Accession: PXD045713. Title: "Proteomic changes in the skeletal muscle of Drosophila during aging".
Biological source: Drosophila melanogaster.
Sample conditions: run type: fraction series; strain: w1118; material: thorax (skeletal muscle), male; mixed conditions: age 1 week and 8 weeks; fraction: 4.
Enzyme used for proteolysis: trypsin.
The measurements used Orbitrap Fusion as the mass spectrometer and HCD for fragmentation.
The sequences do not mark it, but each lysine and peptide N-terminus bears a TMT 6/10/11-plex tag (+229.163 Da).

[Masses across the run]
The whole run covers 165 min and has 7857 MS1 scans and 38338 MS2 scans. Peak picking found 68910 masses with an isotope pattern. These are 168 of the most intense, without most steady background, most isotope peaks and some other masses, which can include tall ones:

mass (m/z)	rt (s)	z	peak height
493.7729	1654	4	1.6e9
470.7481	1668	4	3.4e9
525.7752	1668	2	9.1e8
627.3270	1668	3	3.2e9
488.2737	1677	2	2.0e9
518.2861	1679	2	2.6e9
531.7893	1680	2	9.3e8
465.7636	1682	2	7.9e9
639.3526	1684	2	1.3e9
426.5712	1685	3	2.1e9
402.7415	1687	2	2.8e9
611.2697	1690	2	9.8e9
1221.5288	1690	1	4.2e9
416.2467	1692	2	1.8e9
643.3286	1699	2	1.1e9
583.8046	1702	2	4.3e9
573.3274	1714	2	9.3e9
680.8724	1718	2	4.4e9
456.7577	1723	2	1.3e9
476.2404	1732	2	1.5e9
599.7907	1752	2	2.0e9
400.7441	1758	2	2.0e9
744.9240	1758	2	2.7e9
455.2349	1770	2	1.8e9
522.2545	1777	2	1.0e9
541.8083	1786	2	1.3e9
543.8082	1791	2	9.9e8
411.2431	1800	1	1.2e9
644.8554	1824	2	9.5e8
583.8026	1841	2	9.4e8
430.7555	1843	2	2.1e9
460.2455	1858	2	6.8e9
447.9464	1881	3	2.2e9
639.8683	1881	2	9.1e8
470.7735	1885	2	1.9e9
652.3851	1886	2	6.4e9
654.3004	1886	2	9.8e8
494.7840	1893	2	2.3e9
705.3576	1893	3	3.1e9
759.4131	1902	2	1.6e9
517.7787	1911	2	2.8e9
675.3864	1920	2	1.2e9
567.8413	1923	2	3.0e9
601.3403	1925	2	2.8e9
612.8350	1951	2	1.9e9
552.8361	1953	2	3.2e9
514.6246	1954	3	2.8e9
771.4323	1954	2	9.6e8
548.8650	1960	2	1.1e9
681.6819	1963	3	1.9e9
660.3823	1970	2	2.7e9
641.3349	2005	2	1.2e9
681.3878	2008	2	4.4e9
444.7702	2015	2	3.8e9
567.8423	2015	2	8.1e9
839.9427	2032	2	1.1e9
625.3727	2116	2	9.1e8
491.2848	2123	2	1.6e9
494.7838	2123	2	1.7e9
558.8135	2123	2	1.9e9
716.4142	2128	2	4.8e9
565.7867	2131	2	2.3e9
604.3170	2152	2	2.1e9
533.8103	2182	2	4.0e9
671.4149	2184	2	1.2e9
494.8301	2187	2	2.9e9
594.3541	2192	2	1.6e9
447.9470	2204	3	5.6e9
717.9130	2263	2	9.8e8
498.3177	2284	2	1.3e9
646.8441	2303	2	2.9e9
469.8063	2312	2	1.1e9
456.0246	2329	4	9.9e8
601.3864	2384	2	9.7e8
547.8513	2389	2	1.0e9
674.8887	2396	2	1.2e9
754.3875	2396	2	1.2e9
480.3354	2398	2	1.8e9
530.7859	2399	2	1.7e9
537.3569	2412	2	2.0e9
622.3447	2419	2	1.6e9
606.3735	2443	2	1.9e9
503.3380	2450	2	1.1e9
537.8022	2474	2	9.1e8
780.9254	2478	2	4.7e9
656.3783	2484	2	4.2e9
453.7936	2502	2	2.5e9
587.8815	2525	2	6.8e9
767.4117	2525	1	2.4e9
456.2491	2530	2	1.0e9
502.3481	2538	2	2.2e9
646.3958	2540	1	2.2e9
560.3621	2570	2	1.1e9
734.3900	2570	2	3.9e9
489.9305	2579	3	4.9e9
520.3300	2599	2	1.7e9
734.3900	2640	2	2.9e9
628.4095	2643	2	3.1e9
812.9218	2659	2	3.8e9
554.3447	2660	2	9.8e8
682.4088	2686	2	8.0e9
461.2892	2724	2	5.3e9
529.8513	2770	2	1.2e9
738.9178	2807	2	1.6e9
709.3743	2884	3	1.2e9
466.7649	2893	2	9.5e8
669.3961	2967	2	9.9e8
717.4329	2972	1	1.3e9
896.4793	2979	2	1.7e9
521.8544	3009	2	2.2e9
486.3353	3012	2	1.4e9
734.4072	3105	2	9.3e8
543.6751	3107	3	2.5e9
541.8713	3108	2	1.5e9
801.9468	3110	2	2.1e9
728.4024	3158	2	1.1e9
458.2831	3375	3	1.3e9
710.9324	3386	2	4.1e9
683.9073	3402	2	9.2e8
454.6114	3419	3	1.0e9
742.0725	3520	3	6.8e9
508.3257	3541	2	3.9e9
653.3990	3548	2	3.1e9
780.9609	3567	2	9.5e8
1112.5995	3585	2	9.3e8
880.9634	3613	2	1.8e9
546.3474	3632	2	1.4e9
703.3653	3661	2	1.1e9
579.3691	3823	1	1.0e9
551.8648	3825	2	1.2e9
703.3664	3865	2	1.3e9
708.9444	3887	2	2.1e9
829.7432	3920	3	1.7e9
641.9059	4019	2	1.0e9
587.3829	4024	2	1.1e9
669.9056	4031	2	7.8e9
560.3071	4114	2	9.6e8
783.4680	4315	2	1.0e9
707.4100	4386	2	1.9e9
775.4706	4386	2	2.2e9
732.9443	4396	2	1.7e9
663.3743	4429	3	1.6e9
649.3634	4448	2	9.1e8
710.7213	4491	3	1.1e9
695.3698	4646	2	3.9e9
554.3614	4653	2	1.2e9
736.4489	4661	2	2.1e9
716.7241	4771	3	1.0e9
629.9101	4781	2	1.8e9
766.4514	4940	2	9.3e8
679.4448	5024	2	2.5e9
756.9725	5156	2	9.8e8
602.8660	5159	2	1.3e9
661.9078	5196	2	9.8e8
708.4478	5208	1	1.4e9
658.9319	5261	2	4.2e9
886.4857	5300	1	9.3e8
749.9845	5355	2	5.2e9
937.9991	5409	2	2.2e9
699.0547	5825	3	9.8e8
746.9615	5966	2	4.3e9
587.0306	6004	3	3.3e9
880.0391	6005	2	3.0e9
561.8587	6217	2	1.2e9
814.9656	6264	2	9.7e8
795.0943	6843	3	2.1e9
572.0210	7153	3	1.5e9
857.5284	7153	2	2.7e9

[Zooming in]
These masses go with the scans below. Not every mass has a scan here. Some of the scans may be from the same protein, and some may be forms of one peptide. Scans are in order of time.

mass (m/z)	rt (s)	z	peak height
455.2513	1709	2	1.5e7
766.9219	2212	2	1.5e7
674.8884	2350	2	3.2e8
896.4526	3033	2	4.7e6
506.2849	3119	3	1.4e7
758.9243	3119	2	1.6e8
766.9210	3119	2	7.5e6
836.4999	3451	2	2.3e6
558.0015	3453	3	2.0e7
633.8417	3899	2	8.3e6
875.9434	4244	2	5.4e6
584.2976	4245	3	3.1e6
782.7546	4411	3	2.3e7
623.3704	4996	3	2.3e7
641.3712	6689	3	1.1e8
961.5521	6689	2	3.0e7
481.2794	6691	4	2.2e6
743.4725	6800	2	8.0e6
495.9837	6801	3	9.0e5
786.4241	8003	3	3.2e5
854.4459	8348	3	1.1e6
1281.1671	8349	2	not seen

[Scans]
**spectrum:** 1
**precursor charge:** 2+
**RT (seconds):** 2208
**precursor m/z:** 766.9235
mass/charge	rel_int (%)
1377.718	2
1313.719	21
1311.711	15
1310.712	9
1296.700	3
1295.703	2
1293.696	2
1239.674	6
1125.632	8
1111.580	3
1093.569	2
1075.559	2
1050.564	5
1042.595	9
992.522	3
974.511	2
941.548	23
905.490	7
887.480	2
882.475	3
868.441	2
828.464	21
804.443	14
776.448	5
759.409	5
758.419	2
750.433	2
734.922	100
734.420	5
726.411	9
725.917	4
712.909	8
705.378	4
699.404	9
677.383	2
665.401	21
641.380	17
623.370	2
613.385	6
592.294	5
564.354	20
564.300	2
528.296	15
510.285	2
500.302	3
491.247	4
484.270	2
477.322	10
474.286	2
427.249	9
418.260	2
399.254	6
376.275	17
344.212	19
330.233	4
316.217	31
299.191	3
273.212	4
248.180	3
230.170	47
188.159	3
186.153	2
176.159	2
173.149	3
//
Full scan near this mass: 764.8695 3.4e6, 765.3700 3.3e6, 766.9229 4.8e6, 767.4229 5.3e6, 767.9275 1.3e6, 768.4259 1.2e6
Candidates, best first:
1) NM[Oxidation]TLYTSTK (99%)
Protein: LD15586p (l(2)k09913, Q7K274)
Annotated peaks: 734.922 (precursor-64^2), 230.170 (whole tag), 316.217 (a1), 941.548 (y6), 665.401 (y4), 828.464 (y5), 564.354 (y3), 344.212 (b1), 641.380 (b4-64), 376.275 (y1), 528.296 (b3-64), 804.443 (b5-64), 477.322 (y2), 427.249 (b2-64), 1042.595 (y7), 1125.632 (y8-64), 905.490 (b6-64), 592.294 (b3), 705.378 (b4), 491.247 (b2), 992.522 (b7-64), 868.441 (b5), 564.300 (a3), 1093.569 (b8-64), 677.383 (a4)

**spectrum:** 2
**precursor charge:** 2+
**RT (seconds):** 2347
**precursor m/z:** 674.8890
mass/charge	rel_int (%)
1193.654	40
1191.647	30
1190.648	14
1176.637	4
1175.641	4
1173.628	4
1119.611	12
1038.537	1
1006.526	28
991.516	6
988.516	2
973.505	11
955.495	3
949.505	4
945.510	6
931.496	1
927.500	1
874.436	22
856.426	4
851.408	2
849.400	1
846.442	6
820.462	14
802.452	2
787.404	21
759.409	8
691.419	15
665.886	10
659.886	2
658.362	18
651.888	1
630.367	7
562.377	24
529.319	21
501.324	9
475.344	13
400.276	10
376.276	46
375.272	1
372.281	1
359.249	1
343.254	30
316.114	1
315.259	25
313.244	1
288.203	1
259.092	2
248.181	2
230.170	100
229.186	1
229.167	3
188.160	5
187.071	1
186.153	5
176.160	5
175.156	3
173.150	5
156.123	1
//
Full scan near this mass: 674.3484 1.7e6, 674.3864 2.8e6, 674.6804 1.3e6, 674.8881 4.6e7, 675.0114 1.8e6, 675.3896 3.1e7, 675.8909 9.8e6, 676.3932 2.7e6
Candidates, best first:
1) LGEEESVK (99%)
Protein: Thioredoxin domain-containing protein 5 homolog (prtp, Q9VYV3)
Annotated peaks: 230.170 (whole tag), 376.276 (y1), 343.254 (b1), 1006.526 (y7), 315.259 (a1), 562.377 (y3), 874.436 (b6), 787.404 (b5), 529.319 (b3), 658.362 (b4), 691.419 (y4), 820.462 (y5), 475.344 (y2), 973.505 (b7), 400.276 (b2), 665.886 (precursor-18^2), 501.324 (a3), 759.409 (a5), 630.367 (a4), 945.510 (a7), 846.442 (a6), 949.505 (y6), 856.426 (b6-18), 955.495 (b7-18), 802.452 (y5-18), 259.092 (EE internal), 988.516 (y7-18), 187.071 (GE internal), 316.114 (GEE internal), 372.281 (a2), 359.249 (y1-17), 931.496 (y6-18)

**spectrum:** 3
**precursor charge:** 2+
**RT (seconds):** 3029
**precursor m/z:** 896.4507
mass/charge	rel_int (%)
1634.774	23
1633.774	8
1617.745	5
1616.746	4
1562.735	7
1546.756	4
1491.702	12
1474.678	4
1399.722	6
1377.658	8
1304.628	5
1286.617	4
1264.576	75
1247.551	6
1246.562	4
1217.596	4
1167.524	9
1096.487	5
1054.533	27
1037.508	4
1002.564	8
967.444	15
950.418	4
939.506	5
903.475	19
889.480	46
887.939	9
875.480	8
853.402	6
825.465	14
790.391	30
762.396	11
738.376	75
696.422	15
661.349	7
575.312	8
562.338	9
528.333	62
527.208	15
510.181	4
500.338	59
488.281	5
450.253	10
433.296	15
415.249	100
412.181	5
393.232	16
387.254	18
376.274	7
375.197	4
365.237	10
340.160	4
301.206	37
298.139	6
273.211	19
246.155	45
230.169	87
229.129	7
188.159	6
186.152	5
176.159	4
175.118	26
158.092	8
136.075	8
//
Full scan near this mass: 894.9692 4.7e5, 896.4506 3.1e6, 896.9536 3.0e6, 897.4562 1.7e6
Candidates, best first:
1) ANLPAENDYSLEAR (90%)
Protein: Syntaxin-4 (Syx4, Q7KVY7)
Annotated peaks: 415.249 (b2), 230.169 (whole tag), 1264.576 (y11), 738.376 (y6), 528.333 (b3), 500.338 (a3), 246.155 (y2), 301.206 (b1), 1054.533 (b8), 175.118 (y1), 273.211 (a1), 387.254 (a2), 527.208 (PAEND internal), 967.444 (y8), 696.422 (b5), 825.465 (b6), 1491.702 (y13), 887.939 (precursor-17^2), 1167.524 (y10), 575.312 (y5), 1377.658 (y12), 158.092 (y1-17), 136.075 (imm(Y)), 229.129 (y2-17), 298.139 (PAE internal), 1247.551 (y11-17), 853.402 (y7), 1096.487 (y9), 1304.628 (b10), 939.506 (b7), 412.181 (PAEN internal), 488.281 (y4), 1286.617 (b10-18), 375.197 (y3), 1246.562 (y11-18), 1037.508 (b8-17), 950.418 (y8-17), 1474.678 (y13-17), 1546.756 (b12), 1217.596 (b9)
Probable second peptide in the scan: YGPNELPTEEGK (2+, m/z 896.48): 376.274 (y1), 433.296 (y2), 450.253 (b2), 562.338 (y3), 661.349 (b4), 790.391 (b5), 889.480 (y6), 903.475 (b6), 1002.564 (y7), 1399.722 (y11)

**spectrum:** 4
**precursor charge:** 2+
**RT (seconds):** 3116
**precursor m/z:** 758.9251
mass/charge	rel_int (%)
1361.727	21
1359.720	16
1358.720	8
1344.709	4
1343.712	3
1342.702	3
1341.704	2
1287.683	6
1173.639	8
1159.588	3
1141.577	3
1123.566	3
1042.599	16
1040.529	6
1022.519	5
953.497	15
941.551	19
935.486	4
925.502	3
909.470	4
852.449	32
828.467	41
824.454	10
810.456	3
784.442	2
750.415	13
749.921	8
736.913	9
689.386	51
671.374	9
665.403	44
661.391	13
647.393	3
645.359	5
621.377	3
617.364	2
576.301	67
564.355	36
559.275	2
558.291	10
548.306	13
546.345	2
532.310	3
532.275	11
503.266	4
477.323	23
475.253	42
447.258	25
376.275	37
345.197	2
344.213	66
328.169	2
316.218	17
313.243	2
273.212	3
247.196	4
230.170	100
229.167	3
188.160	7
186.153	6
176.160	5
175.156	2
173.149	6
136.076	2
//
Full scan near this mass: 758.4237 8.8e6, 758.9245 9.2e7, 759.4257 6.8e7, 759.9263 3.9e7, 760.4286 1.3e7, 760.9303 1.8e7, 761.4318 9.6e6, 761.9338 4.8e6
Relative to scan 1, this peptide measures about 16.00 Da lighter. The peaks in common include scan 1's b1, y1, y2, y3, y4, y5, y6 and y7. Shifted by that mass: scan 1's b2 to 475.253, b3 to 576.301, b4 to 689.386, b5 to 852.449.
Candidates, best first:
1) NMTLYTSTK (99%)
Protein: LD15586p (l(2)k09913, Q7K274)
Annotated peaks: 230.170 (whole tag), 576.301 (b3), 344.213 (b1), 689.386 (b4), 665.403 (y4), 475.253 (b2), 828.467 (y5), 376.275 (y1), 564.355 (y3), 852.449 (b5), 447.258 (a2), 477.323 (y2), 941.551 (y6), 316.218 (a1), 1042.599 (y7), 953.497 (b6), 661.391 (a4), 750.415 (precursor-17^2), 548.306 (a3), 824.454 (a5), 558.291 (b3-18), 671.374 (b4-18), 749.921 (precursor-18^2), 1173.639 (y8), 1040.529 (b7), 1022.519 (b7-18), 935.486 (b6-18), 925.502 (a6), 1123.566 (b8-18), 1141.577 (b8), 647.393 (y4-18), 810.456 (y5-18), 559.275 (b3-17), 136.076 (imm(Y)), 546.345 (y3-18)

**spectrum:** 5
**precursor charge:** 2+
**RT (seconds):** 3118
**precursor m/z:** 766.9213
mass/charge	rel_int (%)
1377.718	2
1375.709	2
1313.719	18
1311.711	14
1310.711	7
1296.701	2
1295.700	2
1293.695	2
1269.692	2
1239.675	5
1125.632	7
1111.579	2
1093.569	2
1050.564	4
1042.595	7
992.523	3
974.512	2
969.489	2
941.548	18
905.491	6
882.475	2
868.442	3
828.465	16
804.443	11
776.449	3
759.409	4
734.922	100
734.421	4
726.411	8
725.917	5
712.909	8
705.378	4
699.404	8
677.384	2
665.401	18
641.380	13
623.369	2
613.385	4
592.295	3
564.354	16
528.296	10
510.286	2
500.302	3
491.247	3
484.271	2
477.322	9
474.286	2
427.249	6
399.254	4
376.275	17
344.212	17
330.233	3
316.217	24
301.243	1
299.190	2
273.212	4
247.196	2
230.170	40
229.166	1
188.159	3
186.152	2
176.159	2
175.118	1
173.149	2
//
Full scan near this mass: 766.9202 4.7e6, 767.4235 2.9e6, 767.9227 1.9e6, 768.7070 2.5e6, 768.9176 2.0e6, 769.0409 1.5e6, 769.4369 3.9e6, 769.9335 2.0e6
Same precursor as scan 1, but 15 min later. The peaks in common include that scan's b5, y1, y2, y3, y4, y5, y6 and y7.
Candidates, best first:
1) NM[Oxidation]TLYTSTK (99%)
Protein: LD15586p (l(2)k09913, Q7K274)
Annotated peaks: 734.922 (precursor-64^2), 230.170 (whole tag), 316.217 (a1), 665.401 (y4), 941.548 (y6), 344.212 (b1), 376.275 (y1), 564.354 (y3), 828.465 (y5), 641.380 (b4-64), 804.443 (b5-64), 528.296 (b3-64), 477.322 (y2), 1042.595 (y7), 1125.632 (y8-64), 427.249 (b2-64), 905.491 (b6-64), 705.378 (b4), 592.295 (b3), 992.523 (b7-64), 868.442 (b5), 491.247 (b2), 1093.569 (b8-64), 969.489 (b6), 677.384 (a4)

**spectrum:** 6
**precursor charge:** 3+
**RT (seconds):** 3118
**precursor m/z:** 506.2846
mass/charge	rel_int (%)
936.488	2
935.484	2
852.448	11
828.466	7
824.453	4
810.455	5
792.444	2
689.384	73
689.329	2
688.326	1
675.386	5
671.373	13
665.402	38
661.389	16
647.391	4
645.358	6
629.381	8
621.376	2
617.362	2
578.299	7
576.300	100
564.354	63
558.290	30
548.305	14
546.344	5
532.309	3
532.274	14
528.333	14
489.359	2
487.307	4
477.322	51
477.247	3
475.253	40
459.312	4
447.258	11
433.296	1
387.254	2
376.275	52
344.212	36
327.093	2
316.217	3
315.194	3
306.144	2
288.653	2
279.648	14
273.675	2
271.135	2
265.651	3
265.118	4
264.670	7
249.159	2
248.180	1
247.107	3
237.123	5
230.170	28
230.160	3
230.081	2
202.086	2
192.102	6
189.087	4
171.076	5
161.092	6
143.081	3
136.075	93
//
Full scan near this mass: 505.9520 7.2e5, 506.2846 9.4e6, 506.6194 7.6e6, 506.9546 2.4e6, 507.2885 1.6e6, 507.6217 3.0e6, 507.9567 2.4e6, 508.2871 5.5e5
The same neutral mass as scan 4, at another charge and at about the same time. Shared peaks include that scan's b3, b4, b5, y1, y2, y3, y4 and y5.
Candidates, best first:
1) NMTLYTSTK (99%)
Protein: LD15586p (l(2)k09913, Q7K274)
Annotated peaks: 576.300 (b3), 136.075 (imm(Y)), 689.384 (b4), 564.354 (y3), 376.275 (y1), 477.322 (y2), 475.253 (b2), 665.402 (y4), 344.212 (b1), 558.290 (b3-18), 230.170 (whole tag), 661.389 (a4), 548.305 (a3), 671.373 (b4-18), 447.258 (a2), 852.448 (b5), 828.466 (y5), 161.092 (TS-28 internal), 810.455 (y5-18), 237.123 (YT-28 internal), 171.076 (TS-18 internal), 546.344 (y3-18), 459.312 (y2-18), 824.453 (a5), 265.118 (YT internal), 647.391 (y4-18), 189.087 (TS internal), 316.217 (a1), 247.107 (YT-18 internal), 230.160 (y2-18^2), 936.488 (b6-18 M+1), 935.484 (b6-18), 273.675 (y3-18^2)

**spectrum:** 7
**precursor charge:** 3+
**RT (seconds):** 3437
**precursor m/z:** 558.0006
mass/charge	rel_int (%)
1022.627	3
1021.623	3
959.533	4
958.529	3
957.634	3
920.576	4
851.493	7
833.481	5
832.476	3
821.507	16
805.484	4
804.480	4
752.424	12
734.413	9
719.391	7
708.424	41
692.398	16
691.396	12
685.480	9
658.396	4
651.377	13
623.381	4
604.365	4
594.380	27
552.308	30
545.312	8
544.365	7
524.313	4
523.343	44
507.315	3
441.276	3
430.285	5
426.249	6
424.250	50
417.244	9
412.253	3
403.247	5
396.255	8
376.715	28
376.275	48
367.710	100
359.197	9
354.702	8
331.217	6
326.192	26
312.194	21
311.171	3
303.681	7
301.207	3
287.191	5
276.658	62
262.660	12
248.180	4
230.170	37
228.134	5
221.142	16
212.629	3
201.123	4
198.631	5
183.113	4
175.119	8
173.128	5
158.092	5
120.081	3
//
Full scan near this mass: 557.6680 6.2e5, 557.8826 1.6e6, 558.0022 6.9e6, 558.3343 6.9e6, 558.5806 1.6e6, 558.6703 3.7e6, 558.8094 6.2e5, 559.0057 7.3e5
Candidates, best first:
1) GHQVTVINAFK (99%)
Protein: UDP-glucuronosyltransferase (Ugt35C1, Q9VGT8)
Annotated peaks: 367.710 (b5-18^2), 276.658 (b3^2), 424.250 (b2), 376.275 (y1), 523.343 (y2), 708.424 (y4), 230.170 (whole tag), 552.308 (b3), 376.715 (b5^2), 594.380 (y3), 326.192 (b4^2), 821.507 (y5), 651.377 (b4), 752.424 (b5), 691.396 (y4-17), 417.244 (b6-18^2), 734.413 (b5-18), 396.255 (a2), 851.493 (b6), 426.249 (b6^2), 287.191 (b1), 228.134 (QV internal), 833.481 (b6-18), 173.128 (VT-28 internal), 524.313 (a3), 805.484 (y5-17 M+1), 804.480 (y5-17), 920.576 (y6), 183.113 (VT-18 internal), 201.123 (VT internal), 623.381 (a4), 120.081 (imm(F)), 212.629 (b2^2), 1022.627 (y7 M+1), 1021.623 (y7)

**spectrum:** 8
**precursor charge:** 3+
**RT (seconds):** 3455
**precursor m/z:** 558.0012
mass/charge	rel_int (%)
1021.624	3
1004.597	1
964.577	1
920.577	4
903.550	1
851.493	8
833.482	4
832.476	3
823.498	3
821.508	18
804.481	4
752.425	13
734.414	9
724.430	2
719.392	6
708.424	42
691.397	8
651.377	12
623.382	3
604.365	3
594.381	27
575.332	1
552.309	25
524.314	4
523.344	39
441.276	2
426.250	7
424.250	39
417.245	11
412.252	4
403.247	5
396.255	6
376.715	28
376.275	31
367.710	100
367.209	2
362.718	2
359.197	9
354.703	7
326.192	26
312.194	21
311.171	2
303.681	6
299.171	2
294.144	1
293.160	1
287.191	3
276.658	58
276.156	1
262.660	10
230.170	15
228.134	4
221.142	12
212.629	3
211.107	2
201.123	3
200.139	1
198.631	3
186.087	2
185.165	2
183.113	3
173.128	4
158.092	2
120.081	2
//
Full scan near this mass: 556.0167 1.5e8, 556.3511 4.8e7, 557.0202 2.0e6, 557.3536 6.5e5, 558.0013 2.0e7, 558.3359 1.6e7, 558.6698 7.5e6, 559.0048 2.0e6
Same precursor as scan 7 and at about the same time. The peaks in common include that scan's b6^2, y1, y2, y3, y4, y5, y6 and y7.
Candidates, best first:
1) GHQVTVINAFK (99%)
Protein: UDP-glucuronosyltransferase (Ugt35C1, Q9VGT8)
Annotated peaks: 367.710 (b5-18^2), 276.658 (b3^2), 708.424 (y4), 424.250 (b2), 523.344 (y2), 376.275 (y1), 376.715 (b5^2), 594.381 (y3), 326.192 (b4^2), 552.309 (b3), 821.508 (y5), 230.170 (whole tag), 752.425 (b5), 651.377 (b4), 417.245 (b6-18^2), 734.414 (b5-18), 851.493 (b6), 691.397 (y4-17), 426.250 (b6^2), 396.255 (a2), 833.482 (b6-18), 804.481 (y5-17), 920.577 (y6), 228.134 (QV internal), 524.314 (a3), 173.128 (VT-28 internal), 623.382 (a4), 823.498 (a6), 1021.624 (y7), 201.123 (VT internal), 287.191 (b1), 183.113 (VT-18 internal), 212.629 (b2^2), 158.092 (NA-28 internal), 120.081 (imm(F)), 186.087 (NA internal), 299.171 (INA internal), 724.430 (a5), 903.550 (y6-17), 1004.597 (y7-17), 964.577 (b7), 200.139 (QV-28 internal), 575.332 (b9^2)

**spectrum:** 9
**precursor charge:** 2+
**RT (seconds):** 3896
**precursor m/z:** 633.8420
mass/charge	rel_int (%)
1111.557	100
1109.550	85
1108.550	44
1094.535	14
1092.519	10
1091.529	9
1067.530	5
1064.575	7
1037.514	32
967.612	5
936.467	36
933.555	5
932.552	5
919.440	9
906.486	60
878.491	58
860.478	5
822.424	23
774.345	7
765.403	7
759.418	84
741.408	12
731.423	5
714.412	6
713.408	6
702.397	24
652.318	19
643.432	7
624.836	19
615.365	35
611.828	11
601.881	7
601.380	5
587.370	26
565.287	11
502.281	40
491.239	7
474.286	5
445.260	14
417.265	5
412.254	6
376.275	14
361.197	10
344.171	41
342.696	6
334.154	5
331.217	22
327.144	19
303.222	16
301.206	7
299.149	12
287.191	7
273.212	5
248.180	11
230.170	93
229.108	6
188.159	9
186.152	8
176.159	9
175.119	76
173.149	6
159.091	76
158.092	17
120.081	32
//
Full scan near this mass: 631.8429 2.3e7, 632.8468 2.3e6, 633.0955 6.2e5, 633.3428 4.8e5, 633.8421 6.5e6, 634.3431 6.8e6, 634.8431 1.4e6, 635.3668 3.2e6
Candidates, best first:
1) TNGISGFWR (99%)
Protein: Uncharacterized protein, isoform B (Dmel\CG18324, A1Z9M0)
Annotated peaks: 230.170 (whole tag), 759.418 (b6), 175.119 (y1), 159.091 (imm(W)), 906.486 (b7), 878.491 (a7), 344.171 (y2-17), 502.281 (b3), 936.467 (y8), 615.365 (b4), 120.081 (imm(F)), 587.370 (a4), 702.397 (b5), 822.424 (y7), 331.217 (b1), 652.318 (y5), 624.836 (precursor-18^2), 158.092 (y1-17), 303.222 (a1), 445.260 (b2), 741.408 (b6-18), 565.287 (y4), 361.197 (y2), 919.440 (y8-17), 765.403 (y6), 491.239 (y3-17), 731.423 (a6), 334.154 (FW internal), 474.286 (a3), 417.265 (a2)

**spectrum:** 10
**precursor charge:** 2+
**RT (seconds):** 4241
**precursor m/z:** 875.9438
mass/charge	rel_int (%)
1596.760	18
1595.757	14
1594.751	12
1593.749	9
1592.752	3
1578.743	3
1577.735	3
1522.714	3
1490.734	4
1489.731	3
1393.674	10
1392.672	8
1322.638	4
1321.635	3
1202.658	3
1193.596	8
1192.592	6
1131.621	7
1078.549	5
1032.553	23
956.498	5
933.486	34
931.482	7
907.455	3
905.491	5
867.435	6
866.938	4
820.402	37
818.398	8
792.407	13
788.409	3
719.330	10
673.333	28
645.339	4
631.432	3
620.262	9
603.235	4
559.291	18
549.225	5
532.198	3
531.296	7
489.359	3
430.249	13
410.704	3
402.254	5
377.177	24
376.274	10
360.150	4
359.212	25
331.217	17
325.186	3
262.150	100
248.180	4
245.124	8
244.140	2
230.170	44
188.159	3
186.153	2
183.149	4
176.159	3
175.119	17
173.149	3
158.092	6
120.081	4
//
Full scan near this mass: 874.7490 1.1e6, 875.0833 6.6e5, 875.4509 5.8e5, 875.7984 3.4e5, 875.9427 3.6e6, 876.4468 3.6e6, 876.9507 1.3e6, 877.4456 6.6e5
Candidates, best first:
1) EAENFLVVAGDDSR (99%)
Protein: Trypsin eta (etaTry, P42279)
Annotated peaks: 262.150 (y2), 230.170 (whole tag), 820.402 (b5), 933.486 (b6), 673.333 (b4), 359.212 (b1), 377.177 (y3), 1032.553 (b7), 559.291 (b3), 331.217 (a1), 175.119 (y1), 792.407 (a5), 430.249 (b2), 719.330 (y7), 1393.674 (y13 M+1), 620.262 (y6), 818.398 (y8), 1193.596 (y11 M+1), 245.124 (y2-17), 1392.672 (y13), 531.296 (a3), 1131.621 (b8), 931.482 (y9), 1192.592 (y11), 158.092 (y1-17), 867.435 (precursor-17^2), 905.491 (a6), 402.254 (a2), 549.225 (y5), 1078.549 (y10), 120.081 (imm(F)), 645.339 (a4), 1322.638 (y12 M+1), 866.938 (precursor-18^2), 360.150 (y3-17), 1490.734 (b12 M+1), 603.235 (y6-17), 532.198 (y5-17), 1321.635 (y12), 1202.658 (b9), 1489.731 (b12), 244.140 (y2-18)

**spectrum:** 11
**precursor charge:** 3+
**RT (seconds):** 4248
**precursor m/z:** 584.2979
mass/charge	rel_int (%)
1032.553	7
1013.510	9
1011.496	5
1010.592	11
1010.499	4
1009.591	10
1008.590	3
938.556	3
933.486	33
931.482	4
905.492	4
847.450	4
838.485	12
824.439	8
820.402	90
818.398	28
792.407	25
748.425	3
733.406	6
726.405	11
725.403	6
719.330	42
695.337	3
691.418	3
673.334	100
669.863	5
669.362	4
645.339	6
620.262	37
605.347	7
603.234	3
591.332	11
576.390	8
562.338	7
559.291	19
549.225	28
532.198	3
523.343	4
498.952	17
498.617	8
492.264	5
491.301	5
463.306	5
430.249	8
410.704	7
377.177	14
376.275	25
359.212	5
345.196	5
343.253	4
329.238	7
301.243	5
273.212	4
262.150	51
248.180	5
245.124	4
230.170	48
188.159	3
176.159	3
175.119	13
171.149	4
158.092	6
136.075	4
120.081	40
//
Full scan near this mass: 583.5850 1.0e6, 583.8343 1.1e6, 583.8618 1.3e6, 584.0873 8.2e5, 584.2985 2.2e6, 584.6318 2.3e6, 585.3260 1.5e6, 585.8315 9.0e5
Same neutral mass as scan 10, at another charge and at about the same time. Recurring here: scan 10's y1, y2, y3, y5, y6, y7, y8 and y9.
Candidates, best first:
1) EAENFLVVAGDDSR (99%)
Protein: Trypsin eta (etaTry, P42279)
Annotated peaks: 673.334 (b4), 820.402 (b5), 262.150 (y2), 230.170 (whole tag), 719.330 (y7), 120.081 (imm(F)), 620.262 (y6), 933.486 (b6), 549.225 (y5), 818.398 (y8), 792.407 (a5), 559.291 (b3), 377.177 (y3), 175.119 (y1), 430.249 (b2), 1032.553 (b7), 645.339 (a4), 158.092 (y1-17), 359.212 (b1), 931.482 (y9), 905.492 (a6), 245.124 (y2-17), 603.234 (y6-17), 532.198 (y5-17)

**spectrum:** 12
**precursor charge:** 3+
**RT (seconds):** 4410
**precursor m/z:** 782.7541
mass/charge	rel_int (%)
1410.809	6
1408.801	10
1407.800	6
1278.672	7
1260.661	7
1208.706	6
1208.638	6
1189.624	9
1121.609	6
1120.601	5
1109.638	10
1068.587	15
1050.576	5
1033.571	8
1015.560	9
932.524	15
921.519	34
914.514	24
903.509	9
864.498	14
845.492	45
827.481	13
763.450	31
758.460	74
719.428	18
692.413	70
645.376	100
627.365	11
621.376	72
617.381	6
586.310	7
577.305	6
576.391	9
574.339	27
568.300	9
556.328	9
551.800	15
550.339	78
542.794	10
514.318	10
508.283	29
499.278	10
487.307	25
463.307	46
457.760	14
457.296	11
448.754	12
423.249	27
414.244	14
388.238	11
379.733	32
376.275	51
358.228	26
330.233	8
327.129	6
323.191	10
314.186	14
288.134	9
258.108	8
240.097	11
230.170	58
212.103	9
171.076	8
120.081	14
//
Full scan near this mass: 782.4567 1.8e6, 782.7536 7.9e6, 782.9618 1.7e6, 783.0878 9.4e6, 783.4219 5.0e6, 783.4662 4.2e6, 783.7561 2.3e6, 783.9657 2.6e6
Candidates, best first:
1) SAVSALSSTSSAFGTAAASSK (99%)
Protein: MIP05850p (lap-RB, C1C3H4)
Annotated peaks: 645.376 (b5), 550.339 (y3), 758.460 (b6), 621.376 (y4), 692.413 (y5), 230.170 (whole tag), 376.275 (y1), 463.307 (y2), 845.492 (b7), 921.519 (y8), 763.450 (y6), 574.339 (b4), 487.307 (b3), 914.514 (b8-18), 1068.587 (y9), 932.524 (b8), 120.081 (imm(F)), 864.498 (y7), 827.481 (b7-18), 627.365 (b5-18), 388.238 (b2), 1015.560 (b9-18), 903.509 (y8-18), 556.328 (b4-18), 1189.624 (b11-18), 1033.571 (b9), 1260.661 (b12-18), 1278.672 (b12), 617.381 (a5), 1121.609 (y10-18), 1208.638 (y11-18), 1050.576 (y9-18), 1120.601 (b10)

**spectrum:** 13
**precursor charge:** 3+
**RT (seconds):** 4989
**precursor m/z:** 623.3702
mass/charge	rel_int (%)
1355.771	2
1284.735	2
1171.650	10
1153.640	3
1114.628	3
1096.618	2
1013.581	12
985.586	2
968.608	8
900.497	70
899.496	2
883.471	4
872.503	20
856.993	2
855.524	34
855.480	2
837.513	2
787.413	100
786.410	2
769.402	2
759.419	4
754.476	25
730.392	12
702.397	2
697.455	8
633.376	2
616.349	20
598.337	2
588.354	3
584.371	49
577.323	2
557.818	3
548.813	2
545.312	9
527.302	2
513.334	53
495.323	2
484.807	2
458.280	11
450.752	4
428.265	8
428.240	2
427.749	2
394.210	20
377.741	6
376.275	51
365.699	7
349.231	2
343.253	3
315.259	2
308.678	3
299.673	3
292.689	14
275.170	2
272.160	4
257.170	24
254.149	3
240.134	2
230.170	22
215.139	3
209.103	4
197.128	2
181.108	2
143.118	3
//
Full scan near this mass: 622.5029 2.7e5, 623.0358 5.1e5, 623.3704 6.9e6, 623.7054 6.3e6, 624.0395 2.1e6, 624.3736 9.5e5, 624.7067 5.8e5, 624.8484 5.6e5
Candidates, best first:
1) LDSANGLITGIAHK (99%)
Protein: glycerol kinase (Dmel\CG8298, Q7JY99)
Annotated peaks: 787.413 (b6), 900.497 (b7), 513.334 (y2), 376.275 (y1), 584.371 (y3), 855.524 (y6), 754.476 (y5), 257.170 (y2^2), 230.170 (whole tag), 616.349 (b4), 872.503 (a7), 292.689 (y3^2), 730.392 (b5), 1013.581 (b8), 458.280 (b2), 1171.650 (b10), 545.312 (b3), 428.265 (y6^2), 697.455 (y4), 968.608 (y7), 377.741 (y5^2), 883.471 (b7-17), 209.103 (AH internal), 272.160 (ITG internal), 759.419 (a6), 1114.628 (b9), 254.149 (ITG-18 internal), 343.253 (b1), 588.354 (a4), 1153.640 (b10-18), 215.139 (IT internal), 349.231 (y4^2), 197.128 (IT-18 internal), 484.807 (y7^2), 1284.735 (b11), 769.402 (b6-18), 837.513 (y6-18), 702.397 (a5), 315.259 (a1), 527.302 (b3-18), 495.323 (y2-18), 181.108 (AH-28 internal), 1355.771 (b12), 985.586 (a8), 1096.618 (b9-18), 598.337 (b4-18)

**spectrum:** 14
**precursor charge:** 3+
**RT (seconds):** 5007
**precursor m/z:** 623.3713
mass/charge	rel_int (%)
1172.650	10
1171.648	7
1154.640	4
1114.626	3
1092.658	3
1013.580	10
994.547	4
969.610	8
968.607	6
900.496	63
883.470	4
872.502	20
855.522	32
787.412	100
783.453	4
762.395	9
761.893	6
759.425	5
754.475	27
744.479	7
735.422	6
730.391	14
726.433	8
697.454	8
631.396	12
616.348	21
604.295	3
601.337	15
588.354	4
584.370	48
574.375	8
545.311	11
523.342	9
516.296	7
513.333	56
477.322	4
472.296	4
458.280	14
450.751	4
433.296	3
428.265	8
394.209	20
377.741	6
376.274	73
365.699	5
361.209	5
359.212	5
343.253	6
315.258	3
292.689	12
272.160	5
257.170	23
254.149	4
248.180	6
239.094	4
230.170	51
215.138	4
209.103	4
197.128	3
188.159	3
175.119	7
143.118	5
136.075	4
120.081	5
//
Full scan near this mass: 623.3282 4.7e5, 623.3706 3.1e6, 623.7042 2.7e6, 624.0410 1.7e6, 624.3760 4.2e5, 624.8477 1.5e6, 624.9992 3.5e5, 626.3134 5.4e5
The same precursor as scan 13 and at about the same time. Recurring here: that scan's y3, y3^2, y4, y5, y5^2, y6, y6^2 and y7.
Candidates, best first:
1) LDSANGLITGIAHK (99%)
Protein: glycerol kinase (Dmel\CG8298, Q7JY99)
Annotated peaks: 787.412 (b6), 376.274 (y1), 900.496 (b7), 513.333 (y2), 230.170 (whole tag), 584.370 (y3), 855.522 (y6), 754.475 (y5), 257.170 (y2^2), 616.348 (b4), 872.502 (a7), 730.391 (b5), 458.280 (b2), 292.689 (y3^2), 545.311 (b3), 1172.650 (b10 M+1), 1013.580 (b8), 697.454 (y4), 428.265 (y6^2), 1171.648 (b10), 343.253 (b1), 968.607 (y7), 377.741 (y5^2), 272.160 (ITG internal), 209.103 (AH internal), 254.149 (ITG-18 internal), 215.138 (IT internal), 883.470 (b7-17), 588.354 (a4), 197.128 (IT-18 internal), 315.258 (a1), 1114.626 (b9)

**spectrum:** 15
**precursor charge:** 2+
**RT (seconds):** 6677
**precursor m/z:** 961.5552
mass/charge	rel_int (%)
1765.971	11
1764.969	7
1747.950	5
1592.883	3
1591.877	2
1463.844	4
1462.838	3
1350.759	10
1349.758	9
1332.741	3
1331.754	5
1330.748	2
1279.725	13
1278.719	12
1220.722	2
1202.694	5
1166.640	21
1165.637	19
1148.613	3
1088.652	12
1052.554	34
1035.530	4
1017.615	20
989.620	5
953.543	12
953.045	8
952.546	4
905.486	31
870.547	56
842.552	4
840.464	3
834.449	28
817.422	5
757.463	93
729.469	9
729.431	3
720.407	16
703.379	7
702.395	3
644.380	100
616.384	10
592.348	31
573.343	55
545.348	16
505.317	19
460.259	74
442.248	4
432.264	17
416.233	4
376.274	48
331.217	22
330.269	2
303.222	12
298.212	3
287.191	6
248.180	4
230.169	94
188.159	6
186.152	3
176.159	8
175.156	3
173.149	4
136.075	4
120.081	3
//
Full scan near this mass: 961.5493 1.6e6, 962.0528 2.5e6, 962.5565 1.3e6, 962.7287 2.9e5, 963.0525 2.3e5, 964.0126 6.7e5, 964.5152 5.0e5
Candidates, best first:
1) TELALLFANQSEK (99%)
Protein: NADH-cytochrome b5 reductase (Dmel\CG5946, X2JGK6)
Annotated peaks: 644.380 (b4), 230.169 (whole tag), 757.463 (b5), 460.259 (b2), 870.547 (b6), 573.343 (b3), 376.274 (y1), 1052.554 (y7), 905.486 (y6), 592.348 (y3), 834.449 (y5), 331.217 (b1), 1166.640 (y8 M+1), 1017.615 (b7), 1165.637 (y8), 505.317 (y2), 432.264 (a2), 720.407 (y4), 545.348 (a3), 1279.725 (y9 M+1), 953.543 (precursor-17^2 M+1), 1088.652 (b8), 1278.719 (y9), 303.222 (a1), 1350.759 (y10 M+1), 616.384 (a4), 729.469 (a5), 1349.758 (y10), 953.045 (precursor-17^2), 703.379 (y4-17), 1331.754 (y10-18), 817.422 (y5-17), 1202.694 (b9), 989.620 (a7), 842.552 (a6), 442.248 (b2-18), 1035.530 (y7-17), 1463.844 (y11 M+1), 952.546 (precursor-18^2), 120.081 (imm(F)), 298.212 (LAL internal), 1462.838 (y11), 1332.741 (y10-17), 702.395 (y4-18), 1592.883 (y12 M+1), 1148.613 (y8-17), 1330.748 (b10), 1591.877 (y12)

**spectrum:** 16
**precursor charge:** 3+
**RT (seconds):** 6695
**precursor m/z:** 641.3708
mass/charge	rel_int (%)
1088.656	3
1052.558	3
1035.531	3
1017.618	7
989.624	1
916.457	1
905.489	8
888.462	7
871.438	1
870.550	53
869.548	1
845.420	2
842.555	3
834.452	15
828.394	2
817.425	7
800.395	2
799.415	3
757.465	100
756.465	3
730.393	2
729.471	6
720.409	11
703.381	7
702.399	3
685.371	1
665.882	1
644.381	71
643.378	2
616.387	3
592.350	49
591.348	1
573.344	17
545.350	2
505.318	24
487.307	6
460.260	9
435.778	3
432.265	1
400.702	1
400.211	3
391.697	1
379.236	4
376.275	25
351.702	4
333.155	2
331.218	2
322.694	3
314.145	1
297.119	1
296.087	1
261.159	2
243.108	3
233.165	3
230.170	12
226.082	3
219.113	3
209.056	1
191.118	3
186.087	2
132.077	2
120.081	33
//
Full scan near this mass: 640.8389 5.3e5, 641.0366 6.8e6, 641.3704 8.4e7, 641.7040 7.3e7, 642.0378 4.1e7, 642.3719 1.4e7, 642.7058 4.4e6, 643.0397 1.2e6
Same neutral mass as scan 15, in a different charge state and at about the same time. The peaks in common include that scan's b8, y1, y2, y3, y4, y5, y6 and y7.
Candidates, best first:
1) TELALLFANQSEK (99%)
Protein: NADH-cytochrome b5 reductase (Dmel\CG5946, X2JGK6)
Annotated peaks: 757.465 (b5), 644.381 (b4), 870.550 (b6), 592.350 (y3), 120.081 (imm(F)), 376.275 (y1), 505.318 (y2), 573.344 (b3), 834.452 (y5), 230.170 (whole tag), 720.409 (y4), 460.260 (b2), 905.489 (y6), 817.425 (y5-17), 888.462 (y6-17), 703.381 (y4-17), 1017.618 (b7), 729.471 (a5), 487.307 (y2-18), 351.702 (y4-18^2), 243.108 (NQ internal), 842.555 (a6), 1035.531 (y7-17), 702.399 (y4-18), 616.387 (a4), 191.118 (FA-28 internal), 219.113 (FA internal), 1052.558 (y7), 233.165 (LF-28 internal), 1088.656 (b8), 261.159 (LF internal), 186.087 (AN internal), 333.155 (FAN internal), 545.350 (a3), 331.218 (b1), 989.624 (a7), 314.145 (ANQ internal), 432.265 (a2)

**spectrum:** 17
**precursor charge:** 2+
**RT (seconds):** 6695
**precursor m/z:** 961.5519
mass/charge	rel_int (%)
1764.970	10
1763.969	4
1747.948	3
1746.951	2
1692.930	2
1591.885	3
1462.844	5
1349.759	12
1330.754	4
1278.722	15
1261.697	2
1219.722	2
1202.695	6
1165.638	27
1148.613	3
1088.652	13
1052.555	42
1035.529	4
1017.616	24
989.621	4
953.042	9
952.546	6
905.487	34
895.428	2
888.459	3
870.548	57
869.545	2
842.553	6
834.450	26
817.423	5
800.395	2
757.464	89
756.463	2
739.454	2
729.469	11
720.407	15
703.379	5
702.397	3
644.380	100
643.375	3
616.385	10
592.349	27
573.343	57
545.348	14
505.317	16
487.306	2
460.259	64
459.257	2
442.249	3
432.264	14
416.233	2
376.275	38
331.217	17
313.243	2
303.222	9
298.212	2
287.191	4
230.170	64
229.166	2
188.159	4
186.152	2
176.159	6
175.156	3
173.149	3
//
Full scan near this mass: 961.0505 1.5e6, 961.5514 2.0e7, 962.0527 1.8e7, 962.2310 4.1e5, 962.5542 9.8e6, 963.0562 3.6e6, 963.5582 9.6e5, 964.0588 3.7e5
The same neutral mass as scan 16, at another charge and at about the same time. Shared peaks include that scan's b8, y1, y2, y3, y4, y5, y6 and y7.
Candidates, best first:
1) TELALLFANQSEK (99%)
Protein: NADH-cytochrome b5 reductase (Dmel\CG5946, X2JGK6)
Annotated peaks: 644.380 (b4), 757.464 (b5), 460.259 (b2), 230.170 (whole tag), 870.548 (b6), 573.343 (b3), 1052.555 (y7), 376.275 (y1), 905.487 (y6), 592.349 (y3), 1165.638 (y8), 834.450 (y5), 1017.616 (b7), 331.217 (b1), 505.317 (y2), 720.407 (y4), 1278.722 (y9), 545.348 (a3), 432.264 (a2), 1088.652 (b8), 1349.759 (y10), 729.469 (a5), 616.385 (a4), 953.042 (precursor-17^2), 303.222 (a1), 1202.695 (b9), 842.553 (a6), 952.546 (precursor-18^2), 817.423 (y5-17), 703.379 (y4-17), 1462.844 (y11), 989.621 (a7), 1035.529 (y7-17), 1330.754 (b10), 1591.885 (y12), 702.397 (y4-18), 442.249 (b2-18), 1148.613 (y8-17), 888.459 (y6-17), 298.212 (LAL internal), 739.454 (b5-18), 487.306 (y2-18), 1261.697 (y9-17)

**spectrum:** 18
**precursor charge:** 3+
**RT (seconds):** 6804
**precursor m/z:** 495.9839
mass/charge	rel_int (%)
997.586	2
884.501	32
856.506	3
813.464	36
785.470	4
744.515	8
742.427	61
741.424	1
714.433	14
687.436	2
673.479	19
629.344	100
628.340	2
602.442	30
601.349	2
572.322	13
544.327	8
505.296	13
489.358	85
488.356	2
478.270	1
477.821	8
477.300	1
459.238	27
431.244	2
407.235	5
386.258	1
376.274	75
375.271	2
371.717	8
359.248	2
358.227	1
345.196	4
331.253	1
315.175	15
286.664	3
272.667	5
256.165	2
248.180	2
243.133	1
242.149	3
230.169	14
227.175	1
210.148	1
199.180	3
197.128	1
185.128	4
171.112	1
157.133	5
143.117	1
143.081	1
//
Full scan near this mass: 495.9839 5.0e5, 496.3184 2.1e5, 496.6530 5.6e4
Candidates, best first:
1) DNIGLAALLK (99%)
Protein: poly(A)-specific ribonuclease (twin, Q8IMX1)
Annotated peaks: 629.344 (b4), 489.358 (y2), 376.274 (y1), 742.427 (b5), 813.464 (b6), 884.501 (b7), 602.442 (y3), 459.238 (b2), 673.479 (y4), 714.433 (a5), 230.169 (whole tag), 572.322 (b3), 544.327 (a3), 744.515 (y5), 157.133 (LA-28 internal), 785.470 (a6), 345.196 (b1), 185.128 (LA internal), 242.149 (GLA internal), 199.180 (LL-28 internal), 856.506 (a7), 997.586 (b8), 431.244 (a2), 256.165 (LAA internal), 601.349 (a4), 359.248 (y1-17), 171.112 (IG internal), 227.175 (LL internal), 143.117 (IG-28 internal), 143.081 (AA internal)

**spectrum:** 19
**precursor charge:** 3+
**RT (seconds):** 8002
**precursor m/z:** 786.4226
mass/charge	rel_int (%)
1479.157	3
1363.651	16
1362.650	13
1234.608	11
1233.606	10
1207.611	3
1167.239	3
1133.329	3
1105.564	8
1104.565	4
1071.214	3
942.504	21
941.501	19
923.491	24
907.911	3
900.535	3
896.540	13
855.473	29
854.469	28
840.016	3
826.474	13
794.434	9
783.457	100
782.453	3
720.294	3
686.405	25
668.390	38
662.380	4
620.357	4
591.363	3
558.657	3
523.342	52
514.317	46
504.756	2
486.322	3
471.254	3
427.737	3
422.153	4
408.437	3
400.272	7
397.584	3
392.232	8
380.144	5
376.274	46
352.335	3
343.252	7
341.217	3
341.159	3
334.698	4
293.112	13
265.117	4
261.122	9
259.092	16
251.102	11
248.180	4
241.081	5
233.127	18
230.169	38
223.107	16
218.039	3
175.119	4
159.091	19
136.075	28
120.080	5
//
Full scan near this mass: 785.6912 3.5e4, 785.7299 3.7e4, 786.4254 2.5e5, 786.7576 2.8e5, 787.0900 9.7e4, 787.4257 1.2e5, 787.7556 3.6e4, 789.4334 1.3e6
Candidates, best first:
1) LGNPGWSYEEVLPYFK (99%)
Protein: GH23626p (Dmel\CG9519, Q9VY09)
Annotated peaks: 783.457 (y4), 523.342 (y2), 514.317 (b3), 376.274 (y1), 668.390 (b5), 230.169 (whole tag), 855.473 (b6 M+1), 854.469 (b6), 136.075 (imm(Y)), 686.405 (y3), 923.491 (b7-18), 942.504 (b7 M+1), 941.501 (b7), 159.091 (imm(W)), 233.127 (PY-28 internal), 223.107 (SY-28 internal), 1363.651 (b10 M+1), 259.092 (EE internal), 293.112 (YE internal), 1362.650 (b10), 896.540 (y5), 826.474 (a6), 1234.608 (b9 M+1), 251.102 (SY internal), 1233.606 (b9), 261.122 (PY internal), 392.232 (y4^2), 400.272 (b2), 343.252 (b1), 120.080 (imm(F)), 380.144 (SYE internal), 241.081 (EE-18 internal), 422.153 (YEE internal), 265.117 (YE-28 internal), 1104.565 (b8), 486.322 (a3), 341.159 (PGW internal), 720.294 (PGWSYE internal)

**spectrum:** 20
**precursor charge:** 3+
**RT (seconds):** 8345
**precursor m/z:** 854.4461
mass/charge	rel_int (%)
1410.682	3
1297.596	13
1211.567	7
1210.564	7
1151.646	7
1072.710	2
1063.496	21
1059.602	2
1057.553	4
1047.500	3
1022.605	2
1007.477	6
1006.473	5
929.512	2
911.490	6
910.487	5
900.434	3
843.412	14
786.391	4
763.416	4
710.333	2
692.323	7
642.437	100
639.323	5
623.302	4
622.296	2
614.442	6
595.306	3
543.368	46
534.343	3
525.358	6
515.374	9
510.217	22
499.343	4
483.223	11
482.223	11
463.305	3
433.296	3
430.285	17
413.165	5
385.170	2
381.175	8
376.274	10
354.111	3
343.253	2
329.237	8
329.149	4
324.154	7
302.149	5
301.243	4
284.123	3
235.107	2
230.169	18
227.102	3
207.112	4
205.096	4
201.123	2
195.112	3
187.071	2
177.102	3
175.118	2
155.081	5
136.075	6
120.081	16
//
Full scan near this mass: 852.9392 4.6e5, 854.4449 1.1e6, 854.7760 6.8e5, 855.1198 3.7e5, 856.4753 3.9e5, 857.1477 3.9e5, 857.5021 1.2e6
Candidates, best first:
1) VTIVPPEGELSFGYGFRPGFY (99%)
Protein: Ejaculatory bulb-specific protein 2 (EbpII, Q23982)
Annotated peaks: 642.437 (b4), 543.368 (b3), 510.217 (PPEGE internal), 1063.496 (y9), 230.169 (whole tag), 430.285 (b2), 120.081 (imm(F)), 843.412 (y7), 1297.596 (y11), 483.223 (y4), 515.374 (a3), 381.175 (PPEG internal), 329.237 (b1), 1211.567 (y10 M+1), 1210.564 (y10), 1151.646 (b9), 324.154 (PPE internal), 136.075 (imm(Y)), 614.442 (a4), 1007.477 (y8 M+1), 525.358 (b3-18), 302.149 (PGF internal), 1006.473 (y8), 155.081 (PG internal), 639.323 (y5), 413.165 (PEGE internal), 207.112 (SF-28 internal), 301.243 (a1), 329.149 (y2), 623.302 (PPEGEL internal), 786.391 (y6), 205.096 (FG internal), 227.102 (PE internal), 1410.682 (y12), 177.102 (FG-28 internal), 195.112 (PP internal), 284.123 (PEG internal), 187.071 (EG internal), 1022.605 (b8), 235.107 (SF internal), 201.123 (LS internal), 622.296 (y5-17)

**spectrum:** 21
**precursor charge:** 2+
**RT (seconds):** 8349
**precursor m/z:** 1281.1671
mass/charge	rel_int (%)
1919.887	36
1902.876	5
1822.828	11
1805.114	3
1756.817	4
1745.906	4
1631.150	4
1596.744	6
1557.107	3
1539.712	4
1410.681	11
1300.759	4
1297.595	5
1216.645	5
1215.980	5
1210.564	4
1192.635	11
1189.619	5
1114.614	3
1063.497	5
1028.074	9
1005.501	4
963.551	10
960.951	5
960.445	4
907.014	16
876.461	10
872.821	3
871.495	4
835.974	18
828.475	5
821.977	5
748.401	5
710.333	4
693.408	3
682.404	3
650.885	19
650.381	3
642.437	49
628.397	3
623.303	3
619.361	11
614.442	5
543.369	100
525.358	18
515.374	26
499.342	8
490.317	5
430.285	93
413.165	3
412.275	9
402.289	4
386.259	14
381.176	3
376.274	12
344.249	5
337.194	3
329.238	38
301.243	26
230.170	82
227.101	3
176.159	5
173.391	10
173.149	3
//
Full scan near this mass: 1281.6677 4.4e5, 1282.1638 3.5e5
The same neutral mass as scan 20, at another charge and at about the same time. Shared peaks include scan 20's b1, b2, b3, b4, y9, y10, y11 and y12.
Candidates, best first:
1) VTIVPPEGELSFGYGFRPGFY (99%)
Protein: Ejaculatory bulb-specific protein 2 (EbpII, Q23982)
Annotated peaks: 543.369 (b3), 430.285 (b2), 230.170 (whole tag), 642.437 (b4), 329.238 (b1), 1919.887 (y17), 301.243 (a1), 515.374 (a3), 525.358 (b3-18), 1822.828 (y16), 1410.681 (y12), 412.275 (b2-18), 1596.744 (y14), 960.951 (y17^2 M+1), 1063.497 (y9), 614.442 (a4), 1297.595 (y11), 1902.876 (y17-17), 402.289 (a2), 960.445 (y17^2), 1539.712 (y13), 1210.564 (y10), 623.303 (PPEGEL internal), 227.101 (PE internal), 413.165 (PEGE internal), 381.176 (PPEG internal)

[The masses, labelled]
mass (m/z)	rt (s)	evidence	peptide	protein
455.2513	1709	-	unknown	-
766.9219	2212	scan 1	NM[Oxidation]TLYTSTK	LD15586p (Q7K274)
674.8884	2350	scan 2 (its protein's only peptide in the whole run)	LGEEESVK	prtp (rests on one peptide)
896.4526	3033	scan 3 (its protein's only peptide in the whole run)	ANLPAENDYSLEAR	Syx4 (rests on one peptide)
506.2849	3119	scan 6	NMTLYTSTK	LD15586p (Q7K274)
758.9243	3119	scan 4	NMTLYTSTK	LD15586p (Q7K274)
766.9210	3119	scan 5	NM[Oxidation]TLYTSTK	LD15586p (Q7K274)
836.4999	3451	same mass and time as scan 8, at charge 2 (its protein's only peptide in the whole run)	GHQVTVINAFK	Ugt35C1 (rests on one peptide)
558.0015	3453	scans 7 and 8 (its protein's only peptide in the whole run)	GHQVTVINAFK	Ugt35C1 (rests on one peptide)
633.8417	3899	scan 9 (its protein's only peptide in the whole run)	TNGISGFWR	Uncharacterized protein, isoform B (A1Z9M0) (rests on one peptide)
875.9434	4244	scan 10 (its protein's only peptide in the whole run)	EAENFLVVAGDDSR	etaTry (rests on one peptide)
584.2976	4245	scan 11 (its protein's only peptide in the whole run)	EAENFLVVAGDDSR	etaTry (rests on one peptide)
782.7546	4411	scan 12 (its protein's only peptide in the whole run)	SAVSALSSTSSAFGTAAASSK	lap-RB (rests on one peptide)
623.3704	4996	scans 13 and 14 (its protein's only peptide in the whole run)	LDSANGLITGIAHK	glycerol kinase (Q7JY99) (rests on one peptide)
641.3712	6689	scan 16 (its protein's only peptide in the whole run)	TELALLFANQSEK	NADH-cytochrome b5 reductase (X2JGK6) (rests on one peptide)
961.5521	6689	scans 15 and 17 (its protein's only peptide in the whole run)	TELALLFANQSEK	NADH-cytochrome b5 reductase (X2JGK6) (rests on one peptide)
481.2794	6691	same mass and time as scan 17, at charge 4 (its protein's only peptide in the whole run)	TELALLFANQSEK	NADH-cytochrome b5 reductase (X2JGK6) (rests on one peptide)
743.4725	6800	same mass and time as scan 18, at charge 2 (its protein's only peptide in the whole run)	DNIGLAALLK	twin (rests on one peptide)
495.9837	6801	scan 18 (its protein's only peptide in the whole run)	DNIGLAALLK	twin (rests on one peptide)
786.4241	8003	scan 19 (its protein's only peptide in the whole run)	LGNPGWSYEEVLPYFK	GH23626p (Q9VY09) (rests on one peptide)
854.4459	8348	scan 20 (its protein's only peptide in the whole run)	VTIVPPEGELSFGYGFRPGFY	EbpII (rests on one peptide)
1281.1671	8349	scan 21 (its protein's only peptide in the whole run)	VTIVPPEGELSFGYGFRPGFY	EbpII (rests on one peptide)